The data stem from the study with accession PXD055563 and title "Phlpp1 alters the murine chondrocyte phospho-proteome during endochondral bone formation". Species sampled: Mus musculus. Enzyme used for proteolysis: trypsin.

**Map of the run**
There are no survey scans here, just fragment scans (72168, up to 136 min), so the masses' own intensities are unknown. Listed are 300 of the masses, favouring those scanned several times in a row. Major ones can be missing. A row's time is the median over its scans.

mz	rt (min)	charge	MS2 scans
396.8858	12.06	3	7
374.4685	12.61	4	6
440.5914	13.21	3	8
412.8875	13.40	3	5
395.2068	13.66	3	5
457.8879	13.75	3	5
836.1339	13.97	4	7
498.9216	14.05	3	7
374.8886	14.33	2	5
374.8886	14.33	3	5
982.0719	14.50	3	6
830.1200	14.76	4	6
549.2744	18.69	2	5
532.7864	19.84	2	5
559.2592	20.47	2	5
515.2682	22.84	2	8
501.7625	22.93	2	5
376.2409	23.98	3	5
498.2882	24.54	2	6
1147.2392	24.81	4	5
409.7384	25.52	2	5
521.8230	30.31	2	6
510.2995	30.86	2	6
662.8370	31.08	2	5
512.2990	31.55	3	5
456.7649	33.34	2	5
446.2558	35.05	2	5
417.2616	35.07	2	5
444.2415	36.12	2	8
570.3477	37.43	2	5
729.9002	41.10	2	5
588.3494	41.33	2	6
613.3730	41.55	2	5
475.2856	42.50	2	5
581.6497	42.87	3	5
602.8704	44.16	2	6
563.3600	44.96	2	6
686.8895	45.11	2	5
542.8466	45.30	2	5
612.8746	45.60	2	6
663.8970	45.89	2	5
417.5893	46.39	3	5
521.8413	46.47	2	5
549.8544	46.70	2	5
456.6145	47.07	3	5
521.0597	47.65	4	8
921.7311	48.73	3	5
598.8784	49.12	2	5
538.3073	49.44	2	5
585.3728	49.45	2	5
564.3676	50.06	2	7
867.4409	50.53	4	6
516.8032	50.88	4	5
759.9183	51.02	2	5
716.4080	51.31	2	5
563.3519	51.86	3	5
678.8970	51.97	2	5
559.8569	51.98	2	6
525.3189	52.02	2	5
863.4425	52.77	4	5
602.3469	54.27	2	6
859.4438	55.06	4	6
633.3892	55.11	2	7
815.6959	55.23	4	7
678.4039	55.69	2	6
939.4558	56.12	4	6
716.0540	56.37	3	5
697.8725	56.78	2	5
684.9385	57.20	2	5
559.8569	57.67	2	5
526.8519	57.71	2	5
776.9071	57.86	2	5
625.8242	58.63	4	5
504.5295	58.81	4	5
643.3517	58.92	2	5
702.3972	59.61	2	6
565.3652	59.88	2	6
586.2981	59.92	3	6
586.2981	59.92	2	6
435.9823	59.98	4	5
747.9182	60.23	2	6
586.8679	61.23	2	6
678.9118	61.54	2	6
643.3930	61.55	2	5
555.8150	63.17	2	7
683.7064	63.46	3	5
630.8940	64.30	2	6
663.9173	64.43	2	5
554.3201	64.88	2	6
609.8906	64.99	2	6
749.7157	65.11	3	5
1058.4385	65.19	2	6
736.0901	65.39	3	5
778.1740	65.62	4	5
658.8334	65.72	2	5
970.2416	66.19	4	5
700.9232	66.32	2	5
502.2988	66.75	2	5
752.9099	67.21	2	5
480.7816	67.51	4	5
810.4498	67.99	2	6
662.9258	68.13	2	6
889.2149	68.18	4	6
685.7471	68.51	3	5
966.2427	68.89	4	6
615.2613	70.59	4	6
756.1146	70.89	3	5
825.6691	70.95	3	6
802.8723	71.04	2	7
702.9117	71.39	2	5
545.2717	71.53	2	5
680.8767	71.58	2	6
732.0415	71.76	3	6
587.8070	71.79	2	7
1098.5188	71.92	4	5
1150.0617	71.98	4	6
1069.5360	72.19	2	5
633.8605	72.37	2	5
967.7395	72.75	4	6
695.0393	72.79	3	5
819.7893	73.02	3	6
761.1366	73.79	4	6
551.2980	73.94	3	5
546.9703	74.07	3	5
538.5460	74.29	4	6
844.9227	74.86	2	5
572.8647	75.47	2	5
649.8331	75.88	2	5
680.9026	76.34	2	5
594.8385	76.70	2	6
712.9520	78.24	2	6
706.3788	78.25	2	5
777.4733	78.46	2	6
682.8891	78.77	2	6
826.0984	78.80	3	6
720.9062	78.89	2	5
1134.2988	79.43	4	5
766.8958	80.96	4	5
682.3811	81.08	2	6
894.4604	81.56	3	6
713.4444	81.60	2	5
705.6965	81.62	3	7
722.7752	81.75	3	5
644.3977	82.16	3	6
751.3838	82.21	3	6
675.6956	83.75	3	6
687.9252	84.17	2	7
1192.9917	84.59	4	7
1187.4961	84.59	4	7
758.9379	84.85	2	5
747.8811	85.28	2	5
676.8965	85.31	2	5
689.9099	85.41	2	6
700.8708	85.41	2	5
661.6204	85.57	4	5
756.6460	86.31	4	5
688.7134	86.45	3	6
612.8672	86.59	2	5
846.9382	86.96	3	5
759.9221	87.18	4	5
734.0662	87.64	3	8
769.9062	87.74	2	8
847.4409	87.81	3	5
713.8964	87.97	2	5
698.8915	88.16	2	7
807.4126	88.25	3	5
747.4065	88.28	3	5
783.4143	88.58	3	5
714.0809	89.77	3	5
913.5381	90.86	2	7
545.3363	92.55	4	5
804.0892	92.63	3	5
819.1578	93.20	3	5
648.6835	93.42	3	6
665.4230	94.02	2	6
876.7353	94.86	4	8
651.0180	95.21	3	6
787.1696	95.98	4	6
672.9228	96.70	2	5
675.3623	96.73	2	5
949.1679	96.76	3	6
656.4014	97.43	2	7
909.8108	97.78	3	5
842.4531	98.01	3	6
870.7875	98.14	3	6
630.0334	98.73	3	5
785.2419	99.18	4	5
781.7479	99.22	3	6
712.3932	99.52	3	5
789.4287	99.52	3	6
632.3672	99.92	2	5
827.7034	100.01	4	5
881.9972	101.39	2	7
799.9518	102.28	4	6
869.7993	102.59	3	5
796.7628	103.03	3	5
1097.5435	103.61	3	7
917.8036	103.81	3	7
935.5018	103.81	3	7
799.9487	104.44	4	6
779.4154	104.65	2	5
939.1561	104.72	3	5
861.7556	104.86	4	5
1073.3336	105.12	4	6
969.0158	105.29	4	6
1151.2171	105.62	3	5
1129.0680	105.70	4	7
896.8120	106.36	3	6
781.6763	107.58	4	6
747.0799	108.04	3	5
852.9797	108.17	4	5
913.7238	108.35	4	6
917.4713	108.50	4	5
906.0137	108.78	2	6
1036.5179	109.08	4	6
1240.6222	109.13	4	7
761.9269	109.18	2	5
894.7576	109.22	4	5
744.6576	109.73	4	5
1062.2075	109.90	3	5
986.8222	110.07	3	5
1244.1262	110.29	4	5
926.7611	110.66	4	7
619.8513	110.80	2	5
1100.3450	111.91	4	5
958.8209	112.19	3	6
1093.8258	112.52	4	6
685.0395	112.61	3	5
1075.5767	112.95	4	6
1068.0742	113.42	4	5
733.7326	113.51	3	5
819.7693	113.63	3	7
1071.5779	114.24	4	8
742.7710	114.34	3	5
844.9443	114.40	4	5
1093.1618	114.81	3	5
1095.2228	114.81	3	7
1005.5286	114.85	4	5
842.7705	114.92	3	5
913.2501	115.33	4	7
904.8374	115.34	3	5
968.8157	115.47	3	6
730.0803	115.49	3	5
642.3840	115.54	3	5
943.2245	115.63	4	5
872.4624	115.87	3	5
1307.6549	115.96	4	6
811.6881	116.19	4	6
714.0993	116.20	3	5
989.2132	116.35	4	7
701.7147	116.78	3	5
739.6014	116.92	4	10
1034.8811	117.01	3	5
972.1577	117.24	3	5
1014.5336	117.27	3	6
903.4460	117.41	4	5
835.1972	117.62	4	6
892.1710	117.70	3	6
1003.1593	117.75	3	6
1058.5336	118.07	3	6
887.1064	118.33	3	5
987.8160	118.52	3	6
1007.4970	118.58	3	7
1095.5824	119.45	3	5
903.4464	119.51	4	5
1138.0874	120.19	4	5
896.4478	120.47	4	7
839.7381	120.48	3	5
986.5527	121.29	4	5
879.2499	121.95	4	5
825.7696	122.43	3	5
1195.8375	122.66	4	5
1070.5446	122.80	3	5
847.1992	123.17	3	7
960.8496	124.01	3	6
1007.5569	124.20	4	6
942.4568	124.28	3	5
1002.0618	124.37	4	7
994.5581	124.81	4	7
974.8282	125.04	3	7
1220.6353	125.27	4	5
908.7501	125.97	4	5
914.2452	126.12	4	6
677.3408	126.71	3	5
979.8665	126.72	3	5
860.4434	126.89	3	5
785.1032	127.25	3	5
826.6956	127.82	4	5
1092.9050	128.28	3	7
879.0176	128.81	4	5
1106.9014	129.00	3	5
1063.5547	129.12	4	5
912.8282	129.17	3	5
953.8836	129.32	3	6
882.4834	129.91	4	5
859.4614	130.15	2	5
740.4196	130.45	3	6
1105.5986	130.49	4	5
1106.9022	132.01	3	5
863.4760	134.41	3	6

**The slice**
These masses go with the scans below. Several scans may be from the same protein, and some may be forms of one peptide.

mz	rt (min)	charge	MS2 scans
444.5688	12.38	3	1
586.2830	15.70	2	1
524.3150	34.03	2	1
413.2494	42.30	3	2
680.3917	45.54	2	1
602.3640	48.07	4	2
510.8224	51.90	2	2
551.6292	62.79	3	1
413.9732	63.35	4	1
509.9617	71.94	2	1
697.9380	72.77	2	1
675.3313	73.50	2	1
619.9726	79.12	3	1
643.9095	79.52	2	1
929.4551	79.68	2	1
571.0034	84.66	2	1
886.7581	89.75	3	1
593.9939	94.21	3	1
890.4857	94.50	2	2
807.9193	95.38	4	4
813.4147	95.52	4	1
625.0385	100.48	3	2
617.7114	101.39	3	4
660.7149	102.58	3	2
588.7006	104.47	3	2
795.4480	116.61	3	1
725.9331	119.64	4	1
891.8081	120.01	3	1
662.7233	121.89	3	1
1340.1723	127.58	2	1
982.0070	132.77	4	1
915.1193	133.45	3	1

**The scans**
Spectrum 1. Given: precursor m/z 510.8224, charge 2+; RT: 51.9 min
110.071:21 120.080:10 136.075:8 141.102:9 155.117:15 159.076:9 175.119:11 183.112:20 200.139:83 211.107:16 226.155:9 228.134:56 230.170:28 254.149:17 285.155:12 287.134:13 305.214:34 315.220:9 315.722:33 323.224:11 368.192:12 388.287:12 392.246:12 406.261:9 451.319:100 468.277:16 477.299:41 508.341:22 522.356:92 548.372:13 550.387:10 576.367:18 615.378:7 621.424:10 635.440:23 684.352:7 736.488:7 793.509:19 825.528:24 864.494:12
Leading candidate: NLGTIAK[TMTpro]
How sure: 99%
Competing matches: none
Interpreted peaks:
  451.319 y1
  522.356 y2
  635.440 y3
  736.488 y4
  793.509 y5
  228.134 b2
  285.155 b3
  211.107 b2-NH3
  368.192 b4-H2O
  200.139 a2
  159.076 internal GT
  305.214 intact tag

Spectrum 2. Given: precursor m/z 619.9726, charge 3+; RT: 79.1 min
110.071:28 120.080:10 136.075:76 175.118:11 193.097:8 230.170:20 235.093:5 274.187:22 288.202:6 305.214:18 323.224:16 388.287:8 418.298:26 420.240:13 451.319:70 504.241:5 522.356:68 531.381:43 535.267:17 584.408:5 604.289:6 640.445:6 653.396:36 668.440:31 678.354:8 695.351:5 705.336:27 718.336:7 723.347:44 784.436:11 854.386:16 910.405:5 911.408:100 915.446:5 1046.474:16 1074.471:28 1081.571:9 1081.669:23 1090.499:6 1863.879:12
Leading candidate: [TMTpro]-DN[Deamidated]STMGYMMAK[TMTpro]
How sure: 99%
Competing matches: none
Interpreted peaks:
  451.319 y1
  522.356 y2
  653.396 y3
  784.436 y4
  420.240 b1
  535.267 b2
  723.347 b4
  854.386 b5
  911.408 b6
  1074.471 b7
  604.289 b3-H2O
  705.336 b4-H2O
  695.351 a4
  1046.474 a7
  136.075 imm Y
  305.214 intact tag

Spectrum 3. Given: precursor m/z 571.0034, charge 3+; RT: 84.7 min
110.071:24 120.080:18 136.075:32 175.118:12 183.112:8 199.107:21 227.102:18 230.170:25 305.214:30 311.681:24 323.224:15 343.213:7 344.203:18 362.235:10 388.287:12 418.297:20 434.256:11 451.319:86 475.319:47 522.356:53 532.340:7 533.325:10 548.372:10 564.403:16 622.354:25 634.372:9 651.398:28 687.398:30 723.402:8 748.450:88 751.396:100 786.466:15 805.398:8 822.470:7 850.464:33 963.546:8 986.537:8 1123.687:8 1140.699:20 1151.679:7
Leading candidate: [TMTpro]-GLM[Oxidation]EVLPEAK[TMTpro]
How sure: 99%
Competing matches: none
Interpreted peaks:
  451.319 y1
  522.356 y2
  651.398 y3
  748.450 y4
  362.235 b1
  475.319 b2
  622.354 b3
  751.396 b4
  850.464 b5
  963.546 b6
  634.372 y3-NH3
  687.398 b4-CH4SO
  786.466 b5-CH4SO
  723.402 a4
  822.470 a5
  199.107 internal PE-CO
  227.102 internal PE
  305.214 intact tag

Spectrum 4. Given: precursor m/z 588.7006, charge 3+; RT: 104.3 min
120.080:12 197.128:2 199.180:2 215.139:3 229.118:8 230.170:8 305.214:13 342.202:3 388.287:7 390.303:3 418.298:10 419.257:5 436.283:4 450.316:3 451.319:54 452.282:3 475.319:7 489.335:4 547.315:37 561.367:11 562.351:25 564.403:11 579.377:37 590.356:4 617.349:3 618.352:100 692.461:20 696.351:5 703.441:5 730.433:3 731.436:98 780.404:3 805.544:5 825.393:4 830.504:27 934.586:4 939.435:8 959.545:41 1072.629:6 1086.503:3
Leading candidate: [TMTpro]-NQALVELLQK[TMTpro]
How sure: 99%
Competing matches: none
Interpreted peaks:
  451.319 y1
  579.377 y2
  692.461 y3
  805.544 y4
  934.586 y5
  419.257 b1
  547.315 b2
  618.352 b3
  731.436 b4
  830.504 b5
  959.545 b6
  1072.629 b7
  561.367 y2-H2O
  562.351 y2-NH3
  590.356 a3
  703.441 a4
  229.118 internal VE
  342.202 internal LVE
  305.214 intact tag

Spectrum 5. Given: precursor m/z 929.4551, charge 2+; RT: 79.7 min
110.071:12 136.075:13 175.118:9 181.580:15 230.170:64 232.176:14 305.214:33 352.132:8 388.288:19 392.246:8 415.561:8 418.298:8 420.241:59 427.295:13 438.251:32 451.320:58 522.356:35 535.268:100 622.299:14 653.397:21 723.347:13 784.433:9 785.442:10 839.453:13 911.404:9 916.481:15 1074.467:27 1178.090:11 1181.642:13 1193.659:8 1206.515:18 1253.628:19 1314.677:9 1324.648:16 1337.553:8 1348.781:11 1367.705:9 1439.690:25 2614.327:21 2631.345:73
Same neutral mass as scan 2, in a different charge state. Recurring here: scan 2's b2, b4, b6, b7, y1, y2, y3 and y4.
Leading candidate: [TMTpro]-DN[Deamidated]STMGYMMAK[TMTpro]
How sure: 99%
Competing matches: none
Interpreted peaks:
  451.320 y1
  522.356 y2
  653.397 y3
  784.433 y4
  420.241 b1
  535.268 b2
  622.299 b3
  723.347 b4
  911.404 b6
  1074.467 b7
  392.246 a1
  352.132 internal MGY
  136.075 imm Y
  305.214 intact tag

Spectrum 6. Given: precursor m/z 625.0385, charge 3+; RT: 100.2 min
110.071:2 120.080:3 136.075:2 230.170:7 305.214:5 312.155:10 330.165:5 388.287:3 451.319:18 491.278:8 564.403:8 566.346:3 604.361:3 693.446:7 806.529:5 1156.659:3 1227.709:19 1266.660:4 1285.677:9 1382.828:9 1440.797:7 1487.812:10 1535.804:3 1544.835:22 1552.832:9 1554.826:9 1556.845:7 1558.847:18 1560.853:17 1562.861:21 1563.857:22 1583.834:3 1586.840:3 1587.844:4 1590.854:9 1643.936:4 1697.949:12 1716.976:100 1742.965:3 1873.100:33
Leading candidate: unassigned

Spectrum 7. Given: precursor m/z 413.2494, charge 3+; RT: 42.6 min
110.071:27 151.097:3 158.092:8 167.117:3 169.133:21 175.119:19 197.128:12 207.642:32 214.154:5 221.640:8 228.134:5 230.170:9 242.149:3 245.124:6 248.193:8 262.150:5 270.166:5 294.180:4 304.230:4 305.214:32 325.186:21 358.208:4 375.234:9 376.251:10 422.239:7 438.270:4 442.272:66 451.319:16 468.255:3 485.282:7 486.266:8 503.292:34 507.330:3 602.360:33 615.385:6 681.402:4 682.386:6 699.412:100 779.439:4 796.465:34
Leading candidate: [TMTpro]-HPPVQLSR
How sure: 99%
Competing matches: none
Interpreted peaks:
  175.119 y1
  262.150 y2
  375.234 y3
  503.292 y4
  602.360 y5
  699.412 y6
  796.465 y7
  442.272 b1
  221.640 b1^2
  270.166 b2^2
  158.092 y1-NH3
  245.124 y2-NH3
  358.208 y3-NH3
  485.282 y4-H2O
  486.266 y4-NH3
  681.402 y6-H2O
  682.386 y6-NH3
  779.439 y7-NH3
  169.133 internal PV-CO
  197.128 internal PV
  214.154 internal QL-CO
  228.134 internal VQ
  242.149 internal QL
  294.180 internal PPV
  325.186 internal PVQ
  422.239 internal PPVQ
  438.270 internal PVQL
  110.071 imm H
  305.214 intact tag

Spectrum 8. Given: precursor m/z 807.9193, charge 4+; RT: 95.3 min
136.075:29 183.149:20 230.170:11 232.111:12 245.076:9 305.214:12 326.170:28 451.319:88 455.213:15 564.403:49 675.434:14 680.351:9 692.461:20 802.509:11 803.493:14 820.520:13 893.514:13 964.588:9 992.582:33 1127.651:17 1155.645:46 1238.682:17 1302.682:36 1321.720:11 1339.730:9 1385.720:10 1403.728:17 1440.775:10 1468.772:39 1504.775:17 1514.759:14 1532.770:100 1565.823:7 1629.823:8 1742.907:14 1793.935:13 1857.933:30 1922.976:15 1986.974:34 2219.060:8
Leading candidate: [TMTpro]-RGFEVVYM[Oxidation]TEPIDEYC[Carbamidomethyl]VQQLK[TMTpro]
How sure: 99%
Competing matches: none
Interpreted peaks:
  451.319 y1
  564.403 y2
  692.461 y3
  820.520 y4
  893.514 b5
  992.582 b6
  1155.645 b7
  1302.682 b8
  1403.728 b9
  1532.770 b10
  1629.823 b11
  1742.907 b12
  1857.933 b13
  1986.974 b14
  675.434 y3-NH3
  802.509 y4-H2O
  803.493 y4-NH3
  2219.060 y15-H2O
  1238.682 b8-CH4SO
  1339.730 b9-CH4SO
  1385.720 b9-H2O
  1468.772 b10-CH4SO
  1514.759 b10-H2O
  1565.823 b11-CH4SO
  1793.935 b13-CH4SO
  1922.976 b14-CH4SO
  964.588 a6
  1127.651 a7
  1504.775 a10
  245.076 internal DE
  326.170 internal PID
  455.213 internal EPID
  136.075 imm Y
  305.214 intact tag

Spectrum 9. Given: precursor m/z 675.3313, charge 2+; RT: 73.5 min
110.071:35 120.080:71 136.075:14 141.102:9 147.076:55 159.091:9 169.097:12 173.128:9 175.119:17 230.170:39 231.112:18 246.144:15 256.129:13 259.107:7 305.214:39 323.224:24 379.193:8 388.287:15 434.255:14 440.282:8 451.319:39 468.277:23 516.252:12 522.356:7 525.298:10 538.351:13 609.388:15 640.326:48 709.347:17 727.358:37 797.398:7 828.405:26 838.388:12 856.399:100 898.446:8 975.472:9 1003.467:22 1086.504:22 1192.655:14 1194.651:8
Leading candidate: [TMTpro]-YGDSEFTVQ
How sure: 99%
Competing matches: none
Interpreted peaks:
  147.076 y1
  246.144 y2
  468.277 b1
  525.298 b2
  640.326 b3
  727.358 b4
  856.399 b5
  1003.467 b6
  709.347 b4-H2O
  838.388 b5-H2O
  1086.504 b7-H2O
  440.282 a1
  828.405 a5
  975.472 a6
  120.080 imm F
  136.075 imm Y
  305.214 intact tag

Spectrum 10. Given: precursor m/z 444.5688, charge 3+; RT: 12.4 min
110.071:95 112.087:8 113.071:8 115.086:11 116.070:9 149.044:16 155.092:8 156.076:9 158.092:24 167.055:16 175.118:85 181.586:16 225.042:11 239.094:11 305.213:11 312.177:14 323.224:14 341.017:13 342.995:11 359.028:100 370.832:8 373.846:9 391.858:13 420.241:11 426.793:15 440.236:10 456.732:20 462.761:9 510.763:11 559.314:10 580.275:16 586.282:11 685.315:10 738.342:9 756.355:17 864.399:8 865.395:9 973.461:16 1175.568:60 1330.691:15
Leading candidate: [TMTpro]-DRANMQHR
How sure: 99%
Competing matches: none
Interpreted peaks:
  175.118 y1
  312.177 y2
  440.236 y3
  685.315 y5
  756.355 y6
  456.732 y7^2
  420.241 b1
  510.763 b6^2
  158.092 y1-NH3
  559.314 b2-NH3
  110.071 imm H
  112.087 imm R-NH3
  305.213 intact tag

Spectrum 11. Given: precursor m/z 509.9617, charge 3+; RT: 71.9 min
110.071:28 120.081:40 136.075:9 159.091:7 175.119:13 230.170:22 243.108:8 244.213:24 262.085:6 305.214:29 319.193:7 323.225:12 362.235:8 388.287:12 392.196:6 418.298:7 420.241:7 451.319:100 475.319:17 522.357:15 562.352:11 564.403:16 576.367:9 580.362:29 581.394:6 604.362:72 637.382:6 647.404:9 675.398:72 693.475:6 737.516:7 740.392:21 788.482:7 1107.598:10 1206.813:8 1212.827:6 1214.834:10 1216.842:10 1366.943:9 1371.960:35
Leading candidate: [TMTpro]-GLEAIC[Carbamidomethyl]EK[TMTpro]
How sure: 99%
Competing matches: none
Interpreted peaks:
  451.319 y1
  580.362 y2
  740.392 y3
  362.235 b1
  475.319 b2
  604.362 b3
  675.398 b4
  788.482 b5
  562.352 y2-H2O
  576.367 a3
  647.404 a4
  305.214 intact tag

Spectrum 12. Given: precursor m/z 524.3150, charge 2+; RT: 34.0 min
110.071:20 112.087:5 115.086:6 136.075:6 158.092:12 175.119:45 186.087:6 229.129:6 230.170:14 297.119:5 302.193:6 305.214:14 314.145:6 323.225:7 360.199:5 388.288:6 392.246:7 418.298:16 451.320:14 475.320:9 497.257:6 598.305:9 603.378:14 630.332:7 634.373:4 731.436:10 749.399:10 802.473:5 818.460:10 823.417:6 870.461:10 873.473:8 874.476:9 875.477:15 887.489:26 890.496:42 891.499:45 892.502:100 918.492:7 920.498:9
Leading candidate: [TMTpro]-LGQQAAR
How sure: 98%
Competing matches: none
Interpreted peaks:
  175.119 y1
  630.332 y6
  418.298 b1
  475.320 b2
  603.378 b3
  731.436 b4
  802.473 b5
  158.092 y1-NH3
  229.129 y2-NH3
  314.145 internal GQQ
  112.087 imm R-NH3
  305.214 intact tag

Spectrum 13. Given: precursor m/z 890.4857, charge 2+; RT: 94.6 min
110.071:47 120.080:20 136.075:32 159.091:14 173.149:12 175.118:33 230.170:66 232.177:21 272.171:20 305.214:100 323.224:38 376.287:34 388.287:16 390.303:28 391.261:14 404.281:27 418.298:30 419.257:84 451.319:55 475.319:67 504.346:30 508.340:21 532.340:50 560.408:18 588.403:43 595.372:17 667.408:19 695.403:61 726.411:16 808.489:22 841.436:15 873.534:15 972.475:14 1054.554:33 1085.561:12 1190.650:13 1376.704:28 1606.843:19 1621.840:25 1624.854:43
Leading candidate: [TMTpro]-NIYLMDMSGK[TMTpro]
How sure: 99%
Competing matches: none
Interpreted peaks:
  451.319 y1
  508.340 y2
  595.372 y3
  726.411 y4
  841.436 y5
  972.475 y6
  1085.561 y7
  419.257 b1
  532.340 b2
  695.403 b3
  808.489 b4
  1054.554 b6
  391.261 a1
  504.346 a2
  667.408 a3
  136.075 imm Y
  305.214 intact tag

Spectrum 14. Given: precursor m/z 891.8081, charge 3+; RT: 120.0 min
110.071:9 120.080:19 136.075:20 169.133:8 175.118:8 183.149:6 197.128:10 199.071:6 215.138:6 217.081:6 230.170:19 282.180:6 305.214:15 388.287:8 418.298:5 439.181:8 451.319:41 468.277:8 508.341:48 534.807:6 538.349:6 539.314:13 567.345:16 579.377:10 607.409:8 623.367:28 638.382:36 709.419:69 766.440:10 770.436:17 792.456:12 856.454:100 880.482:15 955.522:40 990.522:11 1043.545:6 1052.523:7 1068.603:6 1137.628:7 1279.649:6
Leading candidate: [TMTpro]-YVAAM[Oxidation]VLSAAGDTLGYFN[Deamidated]GK[TMTpro]
How sure: 99%
Competing matches: none
Interpreted peaks:
  451.319 y1
  508.341 y2
  623.367 y3
  770.436 y4
  990.522 y6
  468.277 b1
  567.345 b2
  638.382 b3
  709.419 b4
  856.454 b5
  955.522 b6
  1068.603 b7
  792.456 b5-CH4SO
  1137.628 b8-H2O
  197.128 internal TL-H2O
  199.071 internal DT-H2O
  215.138 internal TL
  217.081 internal DT
  120.080 imm F
  136.075 imm Y
  305.214 intact tag

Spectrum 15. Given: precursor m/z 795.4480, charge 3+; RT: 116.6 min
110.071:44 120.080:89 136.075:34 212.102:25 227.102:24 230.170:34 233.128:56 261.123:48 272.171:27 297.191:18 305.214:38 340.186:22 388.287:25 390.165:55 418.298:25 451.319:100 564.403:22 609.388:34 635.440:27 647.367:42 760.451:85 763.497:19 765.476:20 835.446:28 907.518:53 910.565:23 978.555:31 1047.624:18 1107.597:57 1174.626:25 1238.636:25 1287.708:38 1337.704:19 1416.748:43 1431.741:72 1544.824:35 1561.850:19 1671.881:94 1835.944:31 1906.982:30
Leading candidate: [TMTpro]-NVELFAEMVHFQALK[TMTpro]
How sure: 99%
Competing matches: none
Interpreted peaks:
  451.319 y1
  564.403 y2
  635.440 y3
  763.497 y4
  910.565 y5
  1047.624 y6
  647.367 b3
  760.451 b4
  907.518 b5
  978.555 b6
  1107.597 b7
  1238.636 b8
  1337.704 b9
  110.071 imm H
  120.080 imm F
  305.214 intact tag

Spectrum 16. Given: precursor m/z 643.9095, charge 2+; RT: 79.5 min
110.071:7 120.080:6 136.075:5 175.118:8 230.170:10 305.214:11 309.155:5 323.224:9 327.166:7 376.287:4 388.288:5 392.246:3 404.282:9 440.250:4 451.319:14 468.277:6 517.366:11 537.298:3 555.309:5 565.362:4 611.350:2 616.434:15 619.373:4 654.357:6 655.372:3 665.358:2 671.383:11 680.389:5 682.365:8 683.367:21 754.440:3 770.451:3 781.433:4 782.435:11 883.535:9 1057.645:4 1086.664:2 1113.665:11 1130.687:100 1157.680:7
Leading candidate: [TMTpro]-VLVPTQIGR
How sure: 99%
Competing matches: none
Interpreted peaks:
  175.118 y1
  671.383 y6
  770.451 y7
  883.535 y8
  404.282 b1
  517.366 b2
  616.434 b3
  654.357 y6-NH3
  376.287 a1
  309.155 internal PTQ-H2O
  327.166 internal PTQ
  440.250 internal PTQI
  305.214 intact tag

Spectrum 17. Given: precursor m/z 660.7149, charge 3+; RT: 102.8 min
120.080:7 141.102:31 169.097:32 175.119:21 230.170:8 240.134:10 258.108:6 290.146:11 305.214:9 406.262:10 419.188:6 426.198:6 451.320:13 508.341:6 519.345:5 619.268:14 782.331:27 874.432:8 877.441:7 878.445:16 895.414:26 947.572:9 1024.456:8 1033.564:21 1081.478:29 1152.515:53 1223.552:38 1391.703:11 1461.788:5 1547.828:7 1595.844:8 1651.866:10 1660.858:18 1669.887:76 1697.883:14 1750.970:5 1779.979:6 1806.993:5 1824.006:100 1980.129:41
Leading candidate: no reliable match

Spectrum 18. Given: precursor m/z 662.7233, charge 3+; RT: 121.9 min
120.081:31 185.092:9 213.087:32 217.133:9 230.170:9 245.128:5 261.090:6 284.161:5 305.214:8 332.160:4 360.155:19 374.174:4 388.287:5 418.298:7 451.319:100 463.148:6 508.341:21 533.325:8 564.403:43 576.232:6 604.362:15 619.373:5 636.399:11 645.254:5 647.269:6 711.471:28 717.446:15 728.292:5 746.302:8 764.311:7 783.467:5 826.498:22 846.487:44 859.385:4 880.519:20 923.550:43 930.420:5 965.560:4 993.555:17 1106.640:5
Leading candidate: [TMTpro]-IDALEFLPFQGK[TMTpro]
How sure: 99%
Competing matches: none
Interpreted peaks:
  451.319 y1
  508.341 y2
  636.399 y3
  783.467 y4
  880.519 y5
  418.298 b1
  533.325 b2
  604.362 b3
  717.446 b4
  846.487 b5
  993.555 b6
  1106.640 b7
  619.373 y3-NH3
  965.560 a6
  217.133 internal PF-CO
  245.128 internal PF
  120.081 imm F
  305.214 intact tag

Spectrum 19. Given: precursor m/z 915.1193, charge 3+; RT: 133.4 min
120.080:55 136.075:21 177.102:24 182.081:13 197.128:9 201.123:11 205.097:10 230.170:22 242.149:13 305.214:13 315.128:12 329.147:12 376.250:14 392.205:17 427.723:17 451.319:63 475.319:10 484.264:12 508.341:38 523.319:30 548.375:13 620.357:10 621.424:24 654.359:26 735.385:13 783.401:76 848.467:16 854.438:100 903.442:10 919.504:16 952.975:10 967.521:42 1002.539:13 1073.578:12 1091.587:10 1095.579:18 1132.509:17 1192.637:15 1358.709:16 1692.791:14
Leading candidate: [TMTpro]-AFMEALQAGADISM[Oxidation]IGQFGVGFY
How sure: 90%
Competing matches: none
Interpreted peaks:
  182.081 y1
  329.147 y2
  376.250 b1
  523.319 b2
  654.359 b3
  783.401 b4
  854.438 b5
  967.521 b6
  1095.579 b7
  177.102 internal FG-CO
  201.123 internal IS
  205.097 internal FG
  242.149 internal LQ
  315.128 internal AGAD
  120.080 imm F
  136.075 imm Y
  305.214 intact tag

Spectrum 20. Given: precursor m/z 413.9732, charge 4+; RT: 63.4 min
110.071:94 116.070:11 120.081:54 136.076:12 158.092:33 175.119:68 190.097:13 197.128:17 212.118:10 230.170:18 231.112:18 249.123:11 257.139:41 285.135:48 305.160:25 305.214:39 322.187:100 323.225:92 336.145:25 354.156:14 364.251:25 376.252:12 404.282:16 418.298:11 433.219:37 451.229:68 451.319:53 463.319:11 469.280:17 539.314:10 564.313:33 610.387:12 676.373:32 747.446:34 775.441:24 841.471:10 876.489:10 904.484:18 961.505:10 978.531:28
Leading candidate: [TMTpro]-HFSVEGQLEFR
How sure: 99%
Competing matches: none
Interpreted peaks:
  175.119 y1
  322.187 y2
  451.229 y3
  564.313 y4
  676.373 b3
  775.441 b4
  904.484 b5
  961.505 b6
  158.092 y1-NH3
  305.160 y2-NH3
  433.219 y3-H2O
  747.446 a4
  876.489 a5
  110.071 imm H
  120.081 imm F
  305.214 intact tag

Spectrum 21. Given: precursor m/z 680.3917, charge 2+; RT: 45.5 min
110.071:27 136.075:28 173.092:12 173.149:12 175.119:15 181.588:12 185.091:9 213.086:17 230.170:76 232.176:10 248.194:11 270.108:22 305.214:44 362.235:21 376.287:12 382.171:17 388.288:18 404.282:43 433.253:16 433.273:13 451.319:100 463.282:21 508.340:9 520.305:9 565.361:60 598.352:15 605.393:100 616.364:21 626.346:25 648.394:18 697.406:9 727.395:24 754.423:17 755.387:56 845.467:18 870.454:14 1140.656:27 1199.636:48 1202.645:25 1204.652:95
Leading candidate: [TMTpro]-GTYEPGK[TMTpro]
How sure: 99%
Competing matches: none
Interpreted peaks:
  451.319 y1
  508.340 y2
  605.393 y3
  362.235 b1
  463.282 b2
  626.346 b3
  755.387 b4
  598.352 a3
  727.395 a4
  136.075 imm Y
  305.214 intact tag

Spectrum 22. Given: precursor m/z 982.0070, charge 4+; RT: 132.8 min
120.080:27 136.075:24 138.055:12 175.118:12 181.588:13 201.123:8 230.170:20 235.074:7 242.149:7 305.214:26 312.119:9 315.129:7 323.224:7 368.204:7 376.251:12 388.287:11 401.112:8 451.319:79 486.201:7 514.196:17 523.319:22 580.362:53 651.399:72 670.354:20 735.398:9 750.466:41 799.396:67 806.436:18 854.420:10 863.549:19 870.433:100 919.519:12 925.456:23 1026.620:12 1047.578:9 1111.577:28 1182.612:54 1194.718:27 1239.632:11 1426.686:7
Leading candidate: [TMTpro]-AFM[Oxidation]EALQAGADISM[Oxidation]IGQFGVGFYSAYLVAEK[TMTpro]
How sure: 90%
Competing matches: none
Interpreted peaks:
  451.319 y1
  580.362 y2
  651.399 y3
  750.466 y4
  863.549 y5
  1026.620 y6
  376.251 b1
  523.319 b2
  670.354 b3
  799.396 b4
  870.433 b5
  1111.577 b7
  1182.612 b8
  1239.632 b9
  735.398 b4-CH4SO
  806.436 b5-CH4SO
  919.519 b6-CH4SO
  1047.578 b7-CH4SO
  201.123 internal IS
  235.074 internal SM[Oxidation]
  242.149 internal LQ
  315.129 internal AGAD
  120.080 imm F
  136.075 imm Y
  305.214 intact tag

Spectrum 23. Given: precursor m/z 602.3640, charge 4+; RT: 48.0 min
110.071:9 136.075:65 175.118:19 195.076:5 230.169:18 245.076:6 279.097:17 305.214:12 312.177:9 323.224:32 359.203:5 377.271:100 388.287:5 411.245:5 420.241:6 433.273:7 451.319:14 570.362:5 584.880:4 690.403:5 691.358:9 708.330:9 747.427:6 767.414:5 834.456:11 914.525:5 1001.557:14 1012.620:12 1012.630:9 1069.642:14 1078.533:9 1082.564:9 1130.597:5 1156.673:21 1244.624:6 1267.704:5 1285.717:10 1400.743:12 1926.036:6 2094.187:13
Leading candidate: [TMTpro]-AEADK[TMTpro]N[Deamidated]DK[TMTpro]AVK[TMTpro]
How sure: 45%
Competing matches: none
Interpreted peaks:
  451.319 y1
  584.880 y5^2
  691.358 b4
  305.214 intact tag

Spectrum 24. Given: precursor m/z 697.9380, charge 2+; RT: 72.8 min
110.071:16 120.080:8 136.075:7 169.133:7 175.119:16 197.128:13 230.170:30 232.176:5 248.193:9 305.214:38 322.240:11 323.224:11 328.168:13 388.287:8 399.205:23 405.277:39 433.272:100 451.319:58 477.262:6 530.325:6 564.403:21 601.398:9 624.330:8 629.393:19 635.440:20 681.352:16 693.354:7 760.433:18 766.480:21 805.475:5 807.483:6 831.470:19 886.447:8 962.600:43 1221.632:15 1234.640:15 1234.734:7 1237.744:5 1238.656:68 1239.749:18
Leading candidate: [TMTpro]-QPVMAIK[TMTpro]
How sure: 99%
Competing matches: none
Interpreted peaks:
  451.319 y1
  564.403 y2
  635.440 y3
  766.480 y4
  962.600 y6
  433.272 b1
  530.325 b2
  629.393 b3
  760.433 b4
  831.470 b5
  405.277 a1
  601.398 a3
  169.133 internal PV-CO
  197.128 internal PV
  328.168 internal PVM
  399.205 internal PVMA
  305.214 intact tag

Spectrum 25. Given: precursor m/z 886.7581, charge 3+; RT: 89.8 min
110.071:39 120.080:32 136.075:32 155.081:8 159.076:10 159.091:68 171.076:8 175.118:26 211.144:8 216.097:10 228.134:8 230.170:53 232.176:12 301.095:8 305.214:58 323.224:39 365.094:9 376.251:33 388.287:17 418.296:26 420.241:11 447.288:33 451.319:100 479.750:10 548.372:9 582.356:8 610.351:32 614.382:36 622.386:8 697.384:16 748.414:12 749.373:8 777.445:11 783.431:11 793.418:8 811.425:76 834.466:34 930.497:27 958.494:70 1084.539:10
Leading candidate: [TMTpro]-AAYSNFWC[Carbamidomethyl]GM[Oxidation]TSQGYYK[TMTpro]
How sure: 99%
Competing matches: none
Interpreted peaks:
  451.319 y1
  614.382 y2
  777.445 y3
  834.466 y4
  376.251 b1
  447.288 b2
  610.351 b3
  697.384 b4
  811.425 b5
  958.494 b6
  793.418 b5-H2O
  582.356 a3
  783.431 a5
  930.497 a6
  216.097 internal SQ
  365.094 internal C[Carbamidomethyl]GM[Oxidation]
  120.080 imm F
  136.075 imm Y
  159.091 imm W
  305.214 intact tag

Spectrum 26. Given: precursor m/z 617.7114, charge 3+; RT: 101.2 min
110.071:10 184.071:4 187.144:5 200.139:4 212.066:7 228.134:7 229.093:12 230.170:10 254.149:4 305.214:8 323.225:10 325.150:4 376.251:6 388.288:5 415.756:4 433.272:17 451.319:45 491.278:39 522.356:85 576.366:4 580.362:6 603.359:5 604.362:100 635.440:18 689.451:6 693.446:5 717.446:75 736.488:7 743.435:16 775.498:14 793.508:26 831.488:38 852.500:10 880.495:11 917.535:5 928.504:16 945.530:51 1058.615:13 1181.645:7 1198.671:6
Compared with scan 1, this peptide measures about 830.48 Da heavier. The peaks in common include scan 1's y1, y2, y3, y4 and y5. Moved by the same mass: that scan's b2 to 1058.615 (b7 here).
Leading candidate: [TMTpro]-ADLINNLGTIAK[TMTpro]
How sure: 99%
Competing matches: none
Interpreted peaks:
  451.319 y1
  522.356 y2
  635.440 y3
  736.488 y4
  793.508 y5
  376.251 b1
  491.278 b2
  604.362 b3
  717.446 b4
  831.488 b5
  945.530 b6
  1058.615 b7
  775.498 y5-H2O
  928.504 b6-NH3
  1198.671 b9-H2O
  576.366 a3
  689.451 a4
  917.535 a6
  200.139 internal IN-CO
  228.134 internal IN
  229.093 internal NN
  305.214 intact tag

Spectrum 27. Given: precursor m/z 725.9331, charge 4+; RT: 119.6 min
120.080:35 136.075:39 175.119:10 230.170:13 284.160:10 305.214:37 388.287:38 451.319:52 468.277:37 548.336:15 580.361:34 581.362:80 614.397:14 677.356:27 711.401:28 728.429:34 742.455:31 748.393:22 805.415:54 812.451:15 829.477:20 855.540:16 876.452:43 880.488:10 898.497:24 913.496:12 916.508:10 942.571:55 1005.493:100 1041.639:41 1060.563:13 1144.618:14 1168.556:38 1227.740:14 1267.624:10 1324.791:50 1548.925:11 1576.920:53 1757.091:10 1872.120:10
Leading candidate: [TMTpro]-YIFTSLDK[TMTpro]PSVVSLQNLIVR
How sure: 99%
Competing matches: none
Interpreted peaks:
  175.119 y1
  614.397 y5
  742.455 y6
  855.540 y7
  942.571 y8
  1041.639 y9
  1227.740 y11
  1324.791 y12
  1757.091 y13
  1872.120 y14
  468.277 b1
  581.362 b2
  728.429 b3
  829.477 b4
  916.508 b5
  1144.618 b7
  1576.920 b8
  898.497 b5-H2O
  1548.925 a8
  284.160 internal PSV
  548.336 internal DK[TMTpro]
  120.080 imm F
  136.075 imm Y
  305.214 intact tag

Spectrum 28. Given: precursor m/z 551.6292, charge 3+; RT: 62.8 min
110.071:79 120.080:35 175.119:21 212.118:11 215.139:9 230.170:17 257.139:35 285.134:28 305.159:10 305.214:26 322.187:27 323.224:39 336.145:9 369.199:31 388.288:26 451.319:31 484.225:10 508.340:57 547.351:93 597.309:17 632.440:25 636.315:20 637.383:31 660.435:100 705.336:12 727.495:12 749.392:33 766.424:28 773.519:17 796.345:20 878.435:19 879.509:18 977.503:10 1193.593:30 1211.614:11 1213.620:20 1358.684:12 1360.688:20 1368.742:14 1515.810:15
Leading candidate: [TMTpro]-HFSVEGQLEFR
How sure: 99%
Competing matches: none
Interpreted peaks:
  175.119 y1
  322.187 y2
  749.392 y6
  878.435 y7
  977.503 y8
  1211.614 y10
  305.159 y2-NH3
  1193.593 y10-H2O
  110.071 imm H
  120.080 imm F
  305.214 intact tag
Apparently also in the isolation window: [TMTpro]-SEDC[Carbamidomethyl]FILDHGR (3+), giving y3 369.199, y4 484.225, y5 597.309, b3 636.315, b4 796.345

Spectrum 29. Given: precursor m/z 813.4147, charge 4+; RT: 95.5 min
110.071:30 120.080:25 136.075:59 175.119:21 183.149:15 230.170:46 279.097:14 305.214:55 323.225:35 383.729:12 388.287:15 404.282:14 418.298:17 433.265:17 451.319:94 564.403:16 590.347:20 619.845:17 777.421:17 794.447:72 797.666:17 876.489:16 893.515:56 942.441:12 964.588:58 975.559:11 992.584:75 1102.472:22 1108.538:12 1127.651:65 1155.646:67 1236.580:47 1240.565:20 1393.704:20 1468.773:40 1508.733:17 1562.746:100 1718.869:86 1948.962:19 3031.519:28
Against scan 8, this peptide measures about 21.98 Da heavier. Shared peaks include that scan's b5, b6, b7, y1 and y2.
Leading candidate: [TMTpro]-RGFEVVYM[Oxidation]TEPIDEYC[Carbamidomethyl]VQQLK[TMTpro], carrying a sodium ion in place of a proton (+21.982 Da) at an undetermined site
How sure: 80%
Competing matches: [TMTpro]-RGFEVVYMTEP[Oxidation]IDEYC[Carbamidomethyl]VQQLK[TMTpro] plus a sodium ion in place of a proton (+21.982 Da), site not determined (prob. 5%)
Interpreted peaks for the first candidate:
  451.319 y1
  564.403 y2
  1393.704 y8
  1508.733 y9
  1718.869 y11
  1948.962 y13
  794.447 b4
  893.515 b5
  992.584 b6
  1155.646 b7
  777.421 b4-NH3
  876.489 b5-NH3
  975.559 b6-NH3
  1468.773 b10-CH4SO
  964.588 a6
  1127.651 a7
  120.080 imm F
  136.075 imm Y
  305.214 intact tag

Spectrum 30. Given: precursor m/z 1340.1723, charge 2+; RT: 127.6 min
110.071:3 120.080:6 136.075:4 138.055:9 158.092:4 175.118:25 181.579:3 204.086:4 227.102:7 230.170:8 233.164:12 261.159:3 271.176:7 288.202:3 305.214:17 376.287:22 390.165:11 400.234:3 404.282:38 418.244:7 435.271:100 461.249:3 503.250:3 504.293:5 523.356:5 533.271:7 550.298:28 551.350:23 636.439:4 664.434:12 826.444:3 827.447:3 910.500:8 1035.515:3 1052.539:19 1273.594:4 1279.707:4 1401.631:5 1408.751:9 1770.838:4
Leading candidate: [TMTpro]-VFIMDSC[Carbamidomethyl]DELIPEYLN[Deamidated]FIR
How sure: 99%
Competing matches: none
Interpreted peaks:
  175.118 y1
  288.202 y2
  435.271 y3
  550.298 y4
  826.444 y6
  1052.539 y8
  404.282 b1
  551.350 b2
  664.434 b3
  910.500 b5
  1401.631 b9
  158.092 y1-NH3
  271.176 y2-NH3
  418.244 y3-NH3
  533.271 y4-NH3
  1035.515 y8-NH3
  376.287 a1
  523.356 a2
  636.439 a3
  227.102 internal PE
  233.164 internal FI-CO
  261.159 internal FI
  390.165 internal PEY
  503.250 internal IPEY
  120.080 imm F
  136.075 imm Y
  305.214 intact tag
  827.447 y6 iso1

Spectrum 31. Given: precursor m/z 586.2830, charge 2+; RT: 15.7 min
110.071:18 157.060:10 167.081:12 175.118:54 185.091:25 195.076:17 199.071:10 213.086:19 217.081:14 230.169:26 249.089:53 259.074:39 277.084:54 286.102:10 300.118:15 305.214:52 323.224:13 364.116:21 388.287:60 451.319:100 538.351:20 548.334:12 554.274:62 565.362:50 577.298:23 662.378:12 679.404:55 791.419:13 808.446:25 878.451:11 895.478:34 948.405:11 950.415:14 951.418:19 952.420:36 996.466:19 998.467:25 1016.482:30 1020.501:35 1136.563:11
Leading candidate: M[Oxidation]ESENNK[TMTpro]
How sure: 99%
Competing matches: none
Interpreted peaks:
  451.319 y1
  565.362 y2
  679.404 y3
  808.446 y4
  895.478 y5
  277.084 b2
  364.116 b3
  548.334 y2-NH3
  662.378 y3-NH3
  791.419 y4-NH3
  878.451 y5-NH3
  213.086 b2-CH4SO
  259.074 b2-H2O
  300.118 b3-CH4SO
  249.089 a2
  199.071 internal ES-H2O
  217.081 internal ES
  305.214 intact tag

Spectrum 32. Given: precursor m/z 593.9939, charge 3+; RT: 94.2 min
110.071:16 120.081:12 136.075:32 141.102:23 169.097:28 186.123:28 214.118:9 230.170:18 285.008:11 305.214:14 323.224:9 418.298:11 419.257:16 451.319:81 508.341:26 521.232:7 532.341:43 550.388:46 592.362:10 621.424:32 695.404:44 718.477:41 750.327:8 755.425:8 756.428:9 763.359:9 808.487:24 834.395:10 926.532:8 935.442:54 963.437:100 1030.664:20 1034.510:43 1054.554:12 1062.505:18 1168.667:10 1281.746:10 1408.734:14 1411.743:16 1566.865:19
Same neutral mass as scan 13, in a different charge state and at about the same time. The peaks in common include scan 13's b1, b2, b3, b4, b6, y1 and y2.
Leading candidate: [TMTpro]-NIYLMDMSGK[TMTpro]
How sure: 99%
Competing matches: none
Interpreted peaks:
  451.319 y1
  508.341 y2
  419.257 b1
  532.341 b2
  695.404 b3
  808.487 b4
  1054.554 b6
  136.075 imm Y
  305.214 intact tag

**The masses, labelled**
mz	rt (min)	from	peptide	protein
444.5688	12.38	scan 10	[TMTpro]-DRANMQHR	Hnrnpf
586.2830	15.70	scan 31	M[Oxidation]ESENNK[TMTpro]	Sox6
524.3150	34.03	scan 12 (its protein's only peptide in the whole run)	[TMTpro]-LGQQAAR	Cep131 (rests on one peptide)
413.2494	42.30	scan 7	[TMTpro]-HPPVQLSR	Colgalt1
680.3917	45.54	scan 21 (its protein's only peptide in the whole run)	[TMTpro]-GTYEPGK[TMTpro]	Lig3 (rests on one peptide)
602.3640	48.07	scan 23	[TMTpro]-AEADK[TMTpro]N[Deamidated]DK[TMTpro]AVK[TMTpro] (only a guess)	Hsp90ab1, if the peptide is right
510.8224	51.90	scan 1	NLGTIAK[TMTpro]	Hsp90ab1 (or a close relative)
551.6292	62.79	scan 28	[TMTpro]-HFSVEGQLEFR	Hsp90ab1 (or a close relative)
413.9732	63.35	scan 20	[TMTpro]-HFSVEGQLEFR	Hsp90ab1 (or a close relative)
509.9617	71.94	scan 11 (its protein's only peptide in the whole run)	[TMTpro]-GLEAIC[Carbamidomethyl]EK[TMTpro]	Dhcr24 (rests on one peptide)
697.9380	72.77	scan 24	[TMTpro]-QPVMAIK[TMTpro]	Rpa1
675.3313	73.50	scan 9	[TMTpro]-YGDSEFTVQ	Hnrnpf
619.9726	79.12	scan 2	[TMTpro]-DN[Deamidated]STMGYMMAK[TMTpro]	Hsp90ab1
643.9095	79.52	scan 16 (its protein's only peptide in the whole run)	[TMTpro]-VLVPTQIGR	RIKEN cDNA 2410002F23 gene (Q3TE80) (rests on one peptide)
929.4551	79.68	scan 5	[TMTpro]-DN[Deamidated]STMGYMMAK[TMTpro]	Hsp90ab1
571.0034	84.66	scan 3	[TMTpro]-GLM[Oxidation]EVLPEAK[TMTpro]	Adprh
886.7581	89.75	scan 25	[TMTpro]-AAYSNFWC[Carbamidomethyl]GM[Oxidation]TSQGYYK[TMTpro]	Colgalt1
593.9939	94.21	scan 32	[TMTpro]-NIYLMDMSGK[TMTpro]	Rpa1
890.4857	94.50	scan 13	[TMTpro]-NIYLMDMSGK[TMTpro]	Rpa1
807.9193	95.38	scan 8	[TMTpro]-RGFEVVYM[Oxidation]TEPIDEYC[Carbamidomethyl]VQQLK[TMTpro]	Hsp90ab1
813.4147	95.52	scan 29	[TMTpro]-RGFEVVYM[Oxidation]TEPIDEYC[Carbamidomethyl]VQQLK[TMTpro] and a sodium ion in place of a proton (+21.982 Da), position not fixed by the fragments (site uncertain)	Hsp90ab1
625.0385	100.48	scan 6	no label	-
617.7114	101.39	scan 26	[TMTpro]-ADLINNLGTIAK[TMTpro]	Hsp90ab1 (or a close relative)
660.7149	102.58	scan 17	no label	-
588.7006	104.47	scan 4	[TMTpro]-NQALVELLQK[TMTpro]	Arhgef2
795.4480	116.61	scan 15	[TMTpro]-NVELFAEMVHFQALK[TMTpro]	Arhgef2
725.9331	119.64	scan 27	[TMTpro]-YIFTSLDK[TMTpro]PSVVSLQNLIVR	Arhgef2
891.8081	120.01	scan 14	[TMTpro]-YVAAM[Oxidation]VLSAAGDTLGYFN[Deamidated]GK[TMTpro]	Adprh
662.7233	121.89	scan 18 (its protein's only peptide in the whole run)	[TMTpro]-IDALEFLPFQGK[TMTpro]	Trmt11 (rests on one peptide)
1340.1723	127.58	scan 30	[TMTpro]-VFIMDSC[Carbamidomethyl]DELIPEYLN[Deamidated]FIR	Hsp90ab1
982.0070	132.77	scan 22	[TMTpro]-AFM[Oxidation]EALQAGADISM[Oxidation]IGQFGVGFYSAYLVAEK[TMTpro]	Hsp90ab1 (or a close relative)
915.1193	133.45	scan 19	[TMTpro]-AFMEALQAGADISM[Oxidation]IGQFGVGFY	Hsp90ab1 (or a close relative)

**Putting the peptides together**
- Scans 1, 2, 5, 8, 19, 20, 22, 26, 28, 29 and 30: 8 peptides of Heat shock protein HSP 90-beta (Hsp90ab1, P11499). These scans cover residues 96-107, 112-142, 320-330, 360-378, 506-526 and 613-623 of its 724 residues. 5 of the peptides could also come from a close relative. Scan 23 may belong here too.
- Scans 3 and 14: 2 peptides of ADP-ribosylhydrolase ARH1 (Adprh, P54923). These scans cover residues 9-28 and 199-208 of its 362 residues.
- Scans 4, 15 and 27: 3 peptides of Rho guanine nucleotide exchange factor 2 (Arhgef2, Q60875). These scans cover residues 511-530 and 602-626 of its 985 residues.
- Scans 7 and 25: 2 peptides of Procollagen galactosyltransferase 1 (Colgalt1, Q8K297). These scans cover residues 191-207 and 314-321 of its 617 residues.
- Scans 9 and 10: 2 peptides of Heterogeneous nuclear ribonucleoprotein F (Hnrnpf, Q9Z2X1). These scans cover residues 276-284 and 348-355 of its 415 residues.
- Scans 13, 24 and 32: 2 peptides of Replication protein A 70 kDa DNA-binding subunit (Rpa1, Q8VEE4). These scans cover residues 354-363 and 382-388 of its 623 residues.